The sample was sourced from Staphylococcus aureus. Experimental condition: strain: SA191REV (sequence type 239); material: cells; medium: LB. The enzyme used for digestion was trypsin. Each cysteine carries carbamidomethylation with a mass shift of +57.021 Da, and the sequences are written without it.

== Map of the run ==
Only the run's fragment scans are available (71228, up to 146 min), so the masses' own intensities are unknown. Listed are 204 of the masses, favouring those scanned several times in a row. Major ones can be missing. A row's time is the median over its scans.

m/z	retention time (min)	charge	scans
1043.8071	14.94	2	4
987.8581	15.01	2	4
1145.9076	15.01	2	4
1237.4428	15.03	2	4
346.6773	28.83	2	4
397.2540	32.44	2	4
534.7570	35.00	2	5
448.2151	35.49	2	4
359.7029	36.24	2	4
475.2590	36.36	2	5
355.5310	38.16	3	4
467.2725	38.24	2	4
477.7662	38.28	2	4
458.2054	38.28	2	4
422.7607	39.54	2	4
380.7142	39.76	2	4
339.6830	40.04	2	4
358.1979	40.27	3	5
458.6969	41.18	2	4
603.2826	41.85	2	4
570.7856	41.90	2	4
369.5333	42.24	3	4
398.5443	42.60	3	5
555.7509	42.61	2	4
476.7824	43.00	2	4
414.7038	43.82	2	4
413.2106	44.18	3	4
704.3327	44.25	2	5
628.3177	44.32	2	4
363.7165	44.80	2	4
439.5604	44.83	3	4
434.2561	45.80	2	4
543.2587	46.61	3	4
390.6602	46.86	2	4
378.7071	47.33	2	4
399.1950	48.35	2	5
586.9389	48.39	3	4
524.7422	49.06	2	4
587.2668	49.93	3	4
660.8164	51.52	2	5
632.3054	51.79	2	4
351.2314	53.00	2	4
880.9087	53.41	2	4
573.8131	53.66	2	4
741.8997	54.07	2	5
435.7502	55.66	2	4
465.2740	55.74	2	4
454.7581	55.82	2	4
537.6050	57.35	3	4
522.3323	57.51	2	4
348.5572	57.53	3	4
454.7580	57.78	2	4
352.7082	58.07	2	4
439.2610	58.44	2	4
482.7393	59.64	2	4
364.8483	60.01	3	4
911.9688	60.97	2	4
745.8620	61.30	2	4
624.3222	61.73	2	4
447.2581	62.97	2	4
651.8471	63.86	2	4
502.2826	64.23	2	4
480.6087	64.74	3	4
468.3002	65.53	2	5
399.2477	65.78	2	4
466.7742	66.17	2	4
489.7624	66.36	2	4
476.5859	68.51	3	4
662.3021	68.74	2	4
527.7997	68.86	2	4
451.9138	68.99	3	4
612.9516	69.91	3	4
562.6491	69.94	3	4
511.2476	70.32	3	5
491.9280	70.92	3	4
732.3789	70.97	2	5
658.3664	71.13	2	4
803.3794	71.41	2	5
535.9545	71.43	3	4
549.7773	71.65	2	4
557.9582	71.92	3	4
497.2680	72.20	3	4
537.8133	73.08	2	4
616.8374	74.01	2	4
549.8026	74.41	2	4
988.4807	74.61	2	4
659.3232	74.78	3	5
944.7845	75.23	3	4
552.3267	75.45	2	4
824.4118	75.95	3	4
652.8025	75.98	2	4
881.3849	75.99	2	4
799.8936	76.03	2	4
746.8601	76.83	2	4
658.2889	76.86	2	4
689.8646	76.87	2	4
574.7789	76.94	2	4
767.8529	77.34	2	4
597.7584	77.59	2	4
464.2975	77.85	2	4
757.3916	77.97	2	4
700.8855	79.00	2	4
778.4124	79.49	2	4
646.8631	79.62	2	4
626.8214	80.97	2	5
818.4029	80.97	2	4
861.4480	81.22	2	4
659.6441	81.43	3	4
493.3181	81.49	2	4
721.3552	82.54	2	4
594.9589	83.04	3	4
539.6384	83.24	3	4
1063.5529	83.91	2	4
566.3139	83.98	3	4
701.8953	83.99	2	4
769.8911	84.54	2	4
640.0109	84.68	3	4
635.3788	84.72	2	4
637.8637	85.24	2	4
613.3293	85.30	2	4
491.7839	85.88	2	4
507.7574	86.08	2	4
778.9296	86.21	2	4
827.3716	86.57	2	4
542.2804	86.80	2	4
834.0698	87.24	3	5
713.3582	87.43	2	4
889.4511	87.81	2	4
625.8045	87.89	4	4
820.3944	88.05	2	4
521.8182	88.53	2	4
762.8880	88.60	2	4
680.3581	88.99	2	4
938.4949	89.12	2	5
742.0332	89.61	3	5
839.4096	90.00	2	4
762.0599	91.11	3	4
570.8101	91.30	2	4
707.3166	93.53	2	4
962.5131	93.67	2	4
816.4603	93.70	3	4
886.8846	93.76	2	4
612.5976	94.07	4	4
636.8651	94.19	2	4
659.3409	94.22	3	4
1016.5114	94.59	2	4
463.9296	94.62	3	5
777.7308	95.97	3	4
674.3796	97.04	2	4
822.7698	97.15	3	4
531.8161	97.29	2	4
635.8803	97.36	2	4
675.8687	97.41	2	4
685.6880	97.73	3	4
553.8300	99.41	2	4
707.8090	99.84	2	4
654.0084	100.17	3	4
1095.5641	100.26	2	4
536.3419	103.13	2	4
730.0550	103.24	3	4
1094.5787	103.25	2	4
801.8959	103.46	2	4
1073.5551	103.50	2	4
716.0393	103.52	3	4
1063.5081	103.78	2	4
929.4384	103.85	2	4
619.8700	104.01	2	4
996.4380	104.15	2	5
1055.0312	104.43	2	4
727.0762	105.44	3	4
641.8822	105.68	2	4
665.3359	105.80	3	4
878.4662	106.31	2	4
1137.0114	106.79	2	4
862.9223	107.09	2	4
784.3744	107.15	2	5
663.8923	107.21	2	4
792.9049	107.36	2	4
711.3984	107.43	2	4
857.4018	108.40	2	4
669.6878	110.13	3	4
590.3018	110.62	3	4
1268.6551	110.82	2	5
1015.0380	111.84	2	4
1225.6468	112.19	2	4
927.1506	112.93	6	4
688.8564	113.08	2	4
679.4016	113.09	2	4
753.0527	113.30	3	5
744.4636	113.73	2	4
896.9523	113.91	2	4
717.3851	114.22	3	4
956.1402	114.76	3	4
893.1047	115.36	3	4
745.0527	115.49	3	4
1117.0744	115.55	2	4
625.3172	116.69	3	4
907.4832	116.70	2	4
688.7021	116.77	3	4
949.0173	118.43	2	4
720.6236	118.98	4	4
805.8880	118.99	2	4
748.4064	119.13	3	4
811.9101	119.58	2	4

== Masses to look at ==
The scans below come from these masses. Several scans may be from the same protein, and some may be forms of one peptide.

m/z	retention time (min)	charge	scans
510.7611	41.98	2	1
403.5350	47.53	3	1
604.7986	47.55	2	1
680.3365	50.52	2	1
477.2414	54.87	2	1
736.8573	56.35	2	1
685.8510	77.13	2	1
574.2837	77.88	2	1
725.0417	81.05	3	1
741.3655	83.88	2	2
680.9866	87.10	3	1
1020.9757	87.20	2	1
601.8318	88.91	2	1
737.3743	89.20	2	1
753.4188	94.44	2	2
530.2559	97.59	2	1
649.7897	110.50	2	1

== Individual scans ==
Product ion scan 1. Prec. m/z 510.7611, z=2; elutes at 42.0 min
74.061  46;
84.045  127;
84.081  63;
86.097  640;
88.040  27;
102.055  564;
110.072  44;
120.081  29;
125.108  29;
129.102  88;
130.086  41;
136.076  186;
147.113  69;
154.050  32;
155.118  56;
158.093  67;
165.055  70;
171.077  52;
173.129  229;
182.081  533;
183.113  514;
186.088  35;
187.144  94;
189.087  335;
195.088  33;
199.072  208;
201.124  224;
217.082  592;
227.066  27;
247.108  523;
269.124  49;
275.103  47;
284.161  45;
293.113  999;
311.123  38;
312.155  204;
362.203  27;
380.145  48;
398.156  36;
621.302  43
Peptide call: NATIGMATNK
Reliability: low, 45%
Fragment annotation: Imm-L/I at 86.10, y1-H2O at 129.10, y1 at 147.11, a2 at 158.09, Imm-K-NH3 at 84.08, b3-H2O at 269.12, Imm-T at 74.06, y6 at 621.30, y1-NH3 at 130.09, b2 at 186.09, y3 at 362.20

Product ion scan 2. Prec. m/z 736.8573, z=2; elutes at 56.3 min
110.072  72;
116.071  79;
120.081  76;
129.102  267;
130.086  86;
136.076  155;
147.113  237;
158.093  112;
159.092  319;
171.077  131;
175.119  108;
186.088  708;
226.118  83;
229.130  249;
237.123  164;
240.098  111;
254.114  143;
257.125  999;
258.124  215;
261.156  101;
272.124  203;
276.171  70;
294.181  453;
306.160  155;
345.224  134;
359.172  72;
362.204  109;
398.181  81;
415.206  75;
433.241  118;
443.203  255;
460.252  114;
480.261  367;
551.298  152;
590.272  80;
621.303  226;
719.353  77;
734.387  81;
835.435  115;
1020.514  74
Peptide call: STTYNATIGMATNK
Reliability: very high, 99%
Fragment annotation: y1-H2O at 129.10, y1 at 147.11, y6 at 621.30, b3-H2O at 272.12, Imm-Y at 136.08, b2-H2O at 171.08, y4 at 433.24, y8 at 835.44, y3 at 362.20, y2 at 261.16, y1-NH3 at 130.09, y7 at 734.39, y10 at 1020.51

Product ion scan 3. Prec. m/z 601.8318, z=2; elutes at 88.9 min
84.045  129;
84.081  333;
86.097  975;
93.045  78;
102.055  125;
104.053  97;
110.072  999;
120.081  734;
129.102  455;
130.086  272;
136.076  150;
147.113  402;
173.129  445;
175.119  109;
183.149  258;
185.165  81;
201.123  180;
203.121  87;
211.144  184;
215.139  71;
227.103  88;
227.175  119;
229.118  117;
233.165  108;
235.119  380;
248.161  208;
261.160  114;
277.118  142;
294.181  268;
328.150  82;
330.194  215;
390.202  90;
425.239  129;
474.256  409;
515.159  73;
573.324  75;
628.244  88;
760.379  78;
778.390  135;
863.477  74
Peptide call: HPLVDFSIFK
Reliability: high, 90%
Fragment annotation: Imm-H at 110.07, Imm-L/I at 86.10, Imm-F at 120.08, y1-H2O at 129.10, internal SI-CO at 173.13, y1 at 147.11, b2 at 235.12, Imm-K-NH3 at 84.08, y1-NH3 at 130.09, y2 at 294.18, internal PL-CO at 183.15, b3-H2O at 330.19, internal PL at 211.14, internal SI at 201.12, b7-H2O at 778.39, internal PLVD at 425.24, internal IF at 261.16, internal IF-CO at 233.17

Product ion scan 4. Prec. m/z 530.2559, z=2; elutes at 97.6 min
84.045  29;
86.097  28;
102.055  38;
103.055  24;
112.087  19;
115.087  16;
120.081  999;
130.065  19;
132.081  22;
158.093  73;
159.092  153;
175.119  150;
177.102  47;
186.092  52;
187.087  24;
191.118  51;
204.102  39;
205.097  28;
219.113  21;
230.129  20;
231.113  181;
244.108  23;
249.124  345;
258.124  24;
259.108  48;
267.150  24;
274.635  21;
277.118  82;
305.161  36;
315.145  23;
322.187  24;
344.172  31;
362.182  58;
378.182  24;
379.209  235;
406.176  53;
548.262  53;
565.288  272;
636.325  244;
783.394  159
Peptide call: EFFAWGFR
Reliability: very high, 99%
Fragment annotation: Imm-F at 120.08, a2 at 249.12, y4 at 565.29, y5 at 636.33, y3 at 379.21, y6 at 783.39, Imm-W at 159.09, y1 at 175.12, b2 at 277.12, y1-NH3 at 158.09, y3-NH3 at 362.18, b3-H2O at 406.18, y4-NH3 at 548.26, internal FA-CO at 191.12, b2-H2O at 259.11, internal GF-CO at 177.10, a1 at 102.06, y2-NH3 at 305.16, Imm-E-H2O at 84.05, internal GF at 205.10, y2 at 322.19, internal AW at 258.12, internal WG at 244.11, internal AWG at 315.15, y4-NH3++ at 274.64, internal FA at 219.11, internal AW-CO at 230.13, Imm-R-NH3 at 112.09

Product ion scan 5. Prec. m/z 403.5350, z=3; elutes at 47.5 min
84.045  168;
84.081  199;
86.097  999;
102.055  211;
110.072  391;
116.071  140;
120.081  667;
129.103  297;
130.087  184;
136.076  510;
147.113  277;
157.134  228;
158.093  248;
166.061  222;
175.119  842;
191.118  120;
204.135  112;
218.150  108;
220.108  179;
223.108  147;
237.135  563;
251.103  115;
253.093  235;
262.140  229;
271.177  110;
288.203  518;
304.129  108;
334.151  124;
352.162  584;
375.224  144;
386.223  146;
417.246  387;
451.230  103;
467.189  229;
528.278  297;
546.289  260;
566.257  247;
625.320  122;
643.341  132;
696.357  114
Peptide call: VHDVDPEELR
Reliability: very high, 99%
Fragment annotation: Imm-L/I at 86.10, y1 at 175.12, b3 at 352.16, b2 at 237.14, y2 at 288.20, Imm-H at 110.07, y3 at 417.25, y4-H2O at 528.28, y4 at 546.29, y1-NH3 at 158.09, b5 at 566.26, internal HD at 253.09, internal HDVD at 467.19, Imm-E at 102.06, Imm-E-H2O at 84.05, y5 at 643.34, b3-H2O at 334.15, y2-NH3 at 271.18, b4 at 451.23

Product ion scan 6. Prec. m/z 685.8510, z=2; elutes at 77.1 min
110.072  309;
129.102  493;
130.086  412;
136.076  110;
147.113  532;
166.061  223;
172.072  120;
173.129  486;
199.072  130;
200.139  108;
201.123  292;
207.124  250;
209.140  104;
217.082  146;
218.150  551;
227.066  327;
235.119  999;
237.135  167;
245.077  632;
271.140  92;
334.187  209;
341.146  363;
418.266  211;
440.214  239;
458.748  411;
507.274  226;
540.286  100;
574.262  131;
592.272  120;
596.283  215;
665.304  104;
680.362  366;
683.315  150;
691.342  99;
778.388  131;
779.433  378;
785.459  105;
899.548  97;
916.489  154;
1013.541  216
Peptide call: EDIPHVFDSIAK
Reliability: very high, 99%
Fragment annotation: internal PH at 235.12, b2 at 245.08, y2 at 218.15, y1 at 147.11, y1-H2O at 129.10, y1-NH3 at 130.09, y8++ at 458.75, y7 at 779.43, y6 at 680.36, b2-H2O at 227.07, Imm-H at 110.07, y2-NH3 at 201.12, internal PH-CO at 207.12, y9++ at 507.27, y9 at 1013.54, internal PHVFD at 596.28, y4 at 418.27, internal PHV at 334.19, internal HV at 237.14, y8 at 916.49, internal PHVFDS at 683.32, a2 at 217.08, b5-H2O at 574.26, b5 at 592.27, y2-H2O at 200.14, internal HV-CO at 209.14, b6 at 691.34

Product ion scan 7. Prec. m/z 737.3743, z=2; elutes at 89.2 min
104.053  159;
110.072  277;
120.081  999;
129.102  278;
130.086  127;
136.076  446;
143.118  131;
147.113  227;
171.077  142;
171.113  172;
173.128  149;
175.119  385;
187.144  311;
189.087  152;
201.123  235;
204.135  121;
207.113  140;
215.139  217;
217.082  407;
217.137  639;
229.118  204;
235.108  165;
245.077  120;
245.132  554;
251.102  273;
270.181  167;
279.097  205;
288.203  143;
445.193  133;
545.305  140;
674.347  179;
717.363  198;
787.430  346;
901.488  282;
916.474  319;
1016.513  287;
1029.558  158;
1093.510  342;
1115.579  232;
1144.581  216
Peptide call: TDLDLEIEQELR
Reliability: very high, 99%
Fragment annotation: b2 at 217.08, y1 at 175.12, y6 at 787.43, y7 at 916.47, y9 at 1144.58, y5 at 674.35, y8 at 1029.56, a2 at 189.09, y2 at 288.20, y4 at 545.31, b4 at 445.19

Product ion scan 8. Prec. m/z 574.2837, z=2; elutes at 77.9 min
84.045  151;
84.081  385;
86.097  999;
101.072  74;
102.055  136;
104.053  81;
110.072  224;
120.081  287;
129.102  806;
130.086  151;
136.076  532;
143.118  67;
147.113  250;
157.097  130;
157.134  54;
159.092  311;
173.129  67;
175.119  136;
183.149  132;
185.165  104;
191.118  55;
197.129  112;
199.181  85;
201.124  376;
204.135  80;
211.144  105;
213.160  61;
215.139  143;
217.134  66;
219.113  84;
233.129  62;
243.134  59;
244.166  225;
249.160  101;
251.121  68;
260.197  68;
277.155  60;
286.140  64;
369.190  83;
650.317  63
Peptide call: no confident match

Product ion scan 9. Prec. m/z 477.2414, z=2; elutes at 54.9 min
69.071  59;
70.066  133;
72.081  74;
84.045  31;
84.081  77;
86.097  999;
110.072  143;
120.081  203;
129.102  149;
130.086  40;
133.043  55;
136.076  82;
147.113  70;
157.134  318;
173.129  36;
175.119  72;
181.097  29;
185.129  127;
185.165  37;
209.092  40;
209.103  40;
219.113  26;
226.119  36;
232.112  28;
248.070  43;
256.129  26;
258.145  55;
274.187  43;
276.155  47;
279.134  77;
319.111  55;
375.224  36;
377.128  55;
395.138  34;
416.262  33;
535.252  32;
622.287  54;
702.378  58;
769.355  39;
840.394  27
Peptide call: IAFSCVEK
Reliability: very high, 99%
Fragment annotation: Imm-L/I at 86.10, a2 at 157.13, Imm-F at 120.08, y1-H2O at 129.10, b2 at 185.13, Imm-K-NH3 at 84.08, Imm-V at 72.08, y1 at 147.11, y2-H2O at 258.15, Imm-C(cam) at 133.04, internal FSC-H2O at 377.13, y5 at 622.29, y2 at 276.16, internal SC at 248.07, y1-NH3 at 130.09, y6 at 769.36, y3 at 375.22, internal FSC at 395.14, y4 at 535.25, Imm-E-H2O at 84.05, y7 at 840.39, internal AF at 219.11

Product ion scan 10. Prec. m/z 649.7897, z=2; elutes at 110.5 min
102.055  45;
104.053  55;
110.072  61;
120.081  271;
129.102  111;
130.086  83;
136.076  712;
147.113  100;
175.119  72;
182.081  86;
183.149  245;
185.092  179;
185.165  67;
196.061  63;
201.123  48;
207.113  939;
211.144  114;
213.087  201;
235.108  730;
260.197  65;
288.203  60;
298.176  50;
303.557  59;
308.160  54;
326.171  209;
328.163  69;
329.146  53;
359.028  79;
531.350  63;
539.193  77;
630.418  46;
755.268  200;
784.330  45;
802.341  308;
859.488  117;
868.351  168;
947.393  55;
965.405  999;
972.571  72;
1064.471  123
Peptide call: unidentified
Several fragments fit a peptide of similar m/z: DPLLNDVASLLK, charge 2, m/z 649.37; its peaks: y1 at 147.11, b2 at 213.09, y2 at 260.20, b3 at 326.17, y5 at 531.35, y6 at 630.42, y8 at 859.49, y9 at 972.57

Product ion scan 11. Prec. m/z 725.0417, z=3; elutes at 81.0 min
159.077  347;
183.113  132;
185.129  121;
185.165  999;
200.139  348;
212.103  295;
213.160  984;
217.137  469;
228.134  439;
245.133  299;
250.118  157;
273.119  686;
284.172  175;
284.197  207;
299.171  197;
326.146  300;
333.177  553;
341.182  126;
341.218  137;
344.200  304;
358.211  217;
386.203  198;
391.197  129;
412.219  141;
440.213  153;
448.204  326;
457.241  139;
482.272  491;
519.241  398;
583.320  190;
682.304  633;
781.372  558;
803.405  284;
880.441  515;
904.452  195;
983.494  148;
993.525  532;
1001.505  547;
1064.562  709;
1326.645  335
Peptide call: VIMILNYPNNPTGYTPTHK
Reliability: very high, 99%
Fragment annotation: a2 at 185.17, b2 at 213.16, y9 at 1001.51, y4 at 482.27, y12 at 1326.65, b3 at 344.20, internal PNN at 326.15, y7 at 803.41, y8 at 904.45, y5 at 583.32, y2 at 284.17, y9-H2O at 983.49, internal ILN at 341.22, internal LNY at 391.20
Probable co-eluting peptide: SANIALVVYADGEK, charge 2, m/z 725.38; its peaks: b2 at 159.08, b3 at 273.12, y3 at 333.18, b4 at 386.20, y4 at 448.20, b5 at 457.24, y5 at 519.24, y6 at 682.30, y7 at 781.37, y8 at 880.44, y9 at 993.53, y10 at 1064.56

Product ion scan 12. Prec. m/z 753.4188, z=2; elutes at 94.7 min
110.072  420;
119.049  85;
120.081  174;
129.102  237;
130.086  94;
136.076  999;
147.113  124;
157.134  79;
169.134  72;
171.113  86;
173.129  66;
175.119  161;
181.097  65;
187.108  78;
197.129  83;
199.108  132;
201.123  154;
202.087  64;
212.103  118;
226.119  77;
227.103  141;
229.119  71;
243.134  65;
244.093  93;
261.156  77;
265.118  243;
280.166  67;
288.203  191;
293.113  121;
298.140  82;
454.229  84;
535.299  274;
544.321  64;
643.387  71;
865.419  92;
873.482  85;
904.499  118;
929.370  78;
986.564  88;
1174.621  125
Peptide call: YSIGVIALNATDIR
Reliability: moderate, 80%
Fragment annotation: Imm-Y at 136.08, y2 at 288.20, y1 at 175.12, y9 at 986.56, y8 at 873.48

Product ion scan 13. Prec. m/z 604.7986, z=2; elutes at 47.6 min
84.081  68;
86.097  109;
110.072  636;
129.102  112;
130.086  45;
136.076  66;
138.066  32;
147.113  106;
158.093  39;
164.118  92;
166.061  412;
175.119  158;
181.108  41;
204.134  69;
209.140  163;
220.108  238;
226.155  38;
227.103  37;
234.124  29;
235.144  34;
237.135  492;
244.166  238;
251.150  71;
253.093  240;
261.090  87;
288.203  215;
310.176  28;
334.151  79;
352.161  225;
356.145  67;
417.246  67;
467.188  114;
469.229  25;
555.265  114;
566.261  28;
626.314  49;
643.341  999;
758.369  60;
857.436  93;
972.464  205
The same neutral mass as scan 5, in a different charge state and at about the same time. Shared peaks include that scan's b2, b3, b5, y1, y2, y3 and y5.
Peptide call: VHDVDPEELR
Reliability: very high, 99%
Fragment annotation: y5 at 643.34, Imm-H at 110.07, b2 at 237.14, internal HD at 253.09, b3 at 352.16, y2 at 288.20, y8 at 972.46, a2 at 209.14, y1 at 175.12, y9++ at 555.27, internal HDVD at 467.19, Imm-L/I at 86.10, y7 at 857.44, b3-H2O at 334.15, internal PEE at 356.15, y3 at 417.25, y6 at 758.37, y5-NH3 at 626.31, y1-NH3 at 158.09, internal PE at 227.10, b5 at 566.26, internal PEEL at 469.23

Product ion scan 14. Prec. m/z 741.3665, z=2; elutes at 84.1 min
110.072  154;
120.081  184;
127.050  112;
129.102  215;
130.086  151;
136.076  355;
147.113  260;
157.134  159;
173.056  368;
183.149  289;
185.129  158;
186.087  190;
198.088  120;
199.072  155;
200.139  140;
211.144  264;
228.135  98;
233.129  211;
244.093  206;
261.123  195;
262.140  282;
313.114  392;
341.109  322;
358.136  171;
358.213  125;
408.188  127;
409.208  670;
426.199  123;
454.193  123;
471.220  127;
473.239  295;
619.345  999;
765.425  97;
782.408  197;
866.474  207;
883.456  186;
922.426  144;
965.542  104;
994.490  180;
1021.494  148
Peptide call: N[+0.9840]GANLQTYPIFDK
Reliability: high, 95%
Fragment annotation: y5 at 619.35, y3 at 409.21, b2 at 173.06, Imm-Y at 136.08, b4-NH3 at 341.11, internal PIFD at 473.24, internal PI-CO at 183.15, y2 at 262.14, internal PI at 211.14, y1 at 147.11, y1-H2O at 129.10, internal YP-CO at 233.13, b3 at 244.09, y6 at 782.41, internal YP at 261.12, internal AN at 186.09, y7 at 883.46, Imm-F at 120.08, y8-NH3 at 994.49, b4 at 358.14, y1-NH3 at 130.09, internal NL-CO at 200.14, b5 at 471.22, internal PIF at 358.21, b5-NH3 at 454.19, internal NL at 228.14

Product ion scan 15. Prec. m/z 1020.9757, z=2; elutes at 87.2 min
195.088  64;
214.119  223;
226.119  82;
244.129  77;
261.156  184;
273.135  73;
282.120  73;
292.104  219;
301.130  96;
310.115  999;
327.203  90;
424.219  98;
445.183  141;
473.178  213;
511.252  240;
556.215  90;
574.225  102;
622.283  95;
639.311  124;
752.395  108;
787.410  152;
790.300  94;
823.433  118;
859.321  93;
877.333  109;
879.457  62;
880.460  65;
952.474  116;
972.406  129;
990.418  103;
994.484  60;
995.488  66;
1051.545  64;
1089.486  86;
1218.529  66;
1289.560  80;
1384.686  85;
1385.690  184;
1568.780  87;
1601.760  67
Peptide call: DGHYTTDSLVEALQSYNK
Reliability: very high, 99%
Fragment annotation: b3 at 310.12, y4 at 511.25, b3-H2O at 292.10, b4 at 473.18, y2 at 261.16, a4 at 445.18, b9-H2O at 972.41, y5 at 639.31, y7 at 823.43, y8 at 952.47, b8 at 877.33, y6 at 752.40, b9 at 990.42, b5 at 574.23, y3 at 424.22, internal HY at 301.13, y5-NH3 at 622.28, b7 at 790.30, b8-H2O at 859.32, b5-H2O at 556.22, y14 at 1568.78, b10 at 1089.49, b12 at 1289.56, y2-NH3 at 244.13, internal HY-CO at 273.14, a3 at 282.12, b11 at 1218.53, internal GH at 195.09, y9 at 1051.55

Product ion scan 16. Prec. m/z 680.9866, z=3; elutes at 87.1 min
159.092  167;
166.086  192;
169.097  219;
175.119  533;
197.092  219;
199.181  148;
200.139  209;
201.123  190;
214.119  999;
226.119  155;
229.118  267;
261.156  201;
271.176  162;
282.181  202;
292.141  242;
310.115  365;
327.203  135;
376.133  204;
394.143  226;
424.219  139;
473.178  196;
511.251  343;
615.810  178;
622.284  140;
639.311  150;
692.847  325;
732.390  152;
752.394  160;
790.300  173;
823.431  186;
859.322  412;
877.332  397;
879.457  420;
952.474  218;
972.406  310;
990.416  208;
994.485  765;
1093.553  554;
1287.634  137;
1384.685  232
Same neutral mass as scan 15, at another charge and at about the same time. The peaks in common include scan 15's b9, y2, y3, y4, y5, y6, y7 and y8.
Peptide call: DGHYTTDSLVEALQSYNK
Reliability: very high, 99%
Fragment annotation: b8-H2O at 859.32, b8 at 877.33, b3 at 310.12, y4 at 511.25, b9-H2O at 972.41, y8 at 952.47, b9 at 990.42, y2 at 261.16, b4 at 473.18, y7 at 823.43, b7 at 790.30, y6 at 752.39, y5 at 639.31, y5-NH3 at 622.28, y3 at 424.22

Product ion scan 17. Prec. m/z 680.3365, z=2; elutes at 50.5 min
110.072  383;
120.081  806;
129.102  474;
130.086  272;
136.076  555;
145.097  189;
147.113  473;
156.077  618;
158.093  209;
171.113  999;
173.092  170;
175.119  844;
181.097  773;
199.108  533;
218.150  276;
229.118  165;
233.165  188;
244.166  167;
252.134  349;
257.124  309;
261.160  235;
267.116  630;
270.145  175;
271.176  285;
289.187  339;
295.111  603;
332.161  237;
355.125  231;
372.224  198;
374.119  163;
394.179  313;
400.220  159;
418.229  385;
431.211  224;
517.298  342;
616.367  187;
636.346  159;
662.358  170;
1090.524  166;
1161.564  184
Peptide call: PTATDEEVVEAAK
Reliability: very high, 99%
Fragment annotation: a2 at 171.11, b2-H2O at 181.10, b2 at 199.11, y1-H2O at 129.10, y1 at 147.11, y4 at 418.23, b3-H2O at 252.13, y5 at 517.30, y3 at 289.19, y3-H2O at 271.18, y2 at 218.15, y1-NH3 at 130.09, y6 at 616.37, y11 at 1161.56, b3 at 270.15, y10 at 1090.52, internal DEE at 374.12, y4-H2O at 400.22

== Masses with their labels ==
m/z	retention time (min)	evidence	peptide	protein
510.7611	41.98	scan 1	NATIGMATNK (only a guess)	Aspartate aminotransferase (A0AA40JN66), if the peptide is right
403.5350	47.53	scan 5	VHDVDPEELR	Aspartate aminotransferase (A0AA40JN66)
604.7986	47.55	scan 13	VHDVDPEELR	Aspartate aminotransferase (A0AA40JN66)
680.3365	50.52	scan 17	PTATDEEVVEAAK	SAV1866
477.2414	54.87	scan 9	IAFSCVEK	Aspartate aminotransferase (A0AA40JN66)
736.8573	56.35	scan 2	STTYNATIGMATNK	Aspartate aminotransferase (A0AA40JN66)
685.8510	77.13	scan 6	EDIPHVFDSIAK	Aspartate aminotransferase (A0AA40JN66)
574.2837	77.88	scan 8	unknown	-
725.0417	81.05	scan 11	VIMILNYPNNPTGYTPTHK	Aspartate aminotransferase (A0AA40JN66)
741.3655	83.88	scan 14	N[+0.9840]GANLQTYPIFDK	Aspartate aminotransferase (A0AA40JN66)
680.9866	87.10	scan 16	DGHYTTDSLVEALQSYNK	Aspartate aminotransferase (A0AA40JN66)
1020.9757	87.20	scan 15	DGHYTTDSLVEALQSYNK	Aspartate aminotransferase (A0AA40JN66)
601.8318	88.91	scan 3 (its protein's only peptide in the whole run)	HPLVDFSIFK	Quinolone resistance protein NorB (A0A641A6E9) (rests on one peptide)
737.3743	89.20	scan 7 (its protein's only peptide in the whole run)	TDLDLEIEQELR	Uncharacterized protein (A0A5S9EVT7) (rests on one peptide)
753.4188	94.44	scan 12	YSIGVIALNATDIR (uncertain)	Aspartate aminotransferase (A0AA40JN66), if the peptide is right
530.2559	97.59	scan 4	EFFAWGFR	Aspartate aminotransferase (A0AA40JN66)
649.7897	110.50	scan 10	unknown	-

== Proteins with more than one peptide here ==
- Scans 2, 4, 5, 6, 9, 11, 13, 14, 15 and 16: 8 peptides of Aspartate aminotransferase (QU38_06840, A0AA40JN66). These scans cover residues 45-58, 156-186, 189-207, 270-277, 373-382 and 403-422 of its 428 residues. Scans 1 and 12 may belong here too.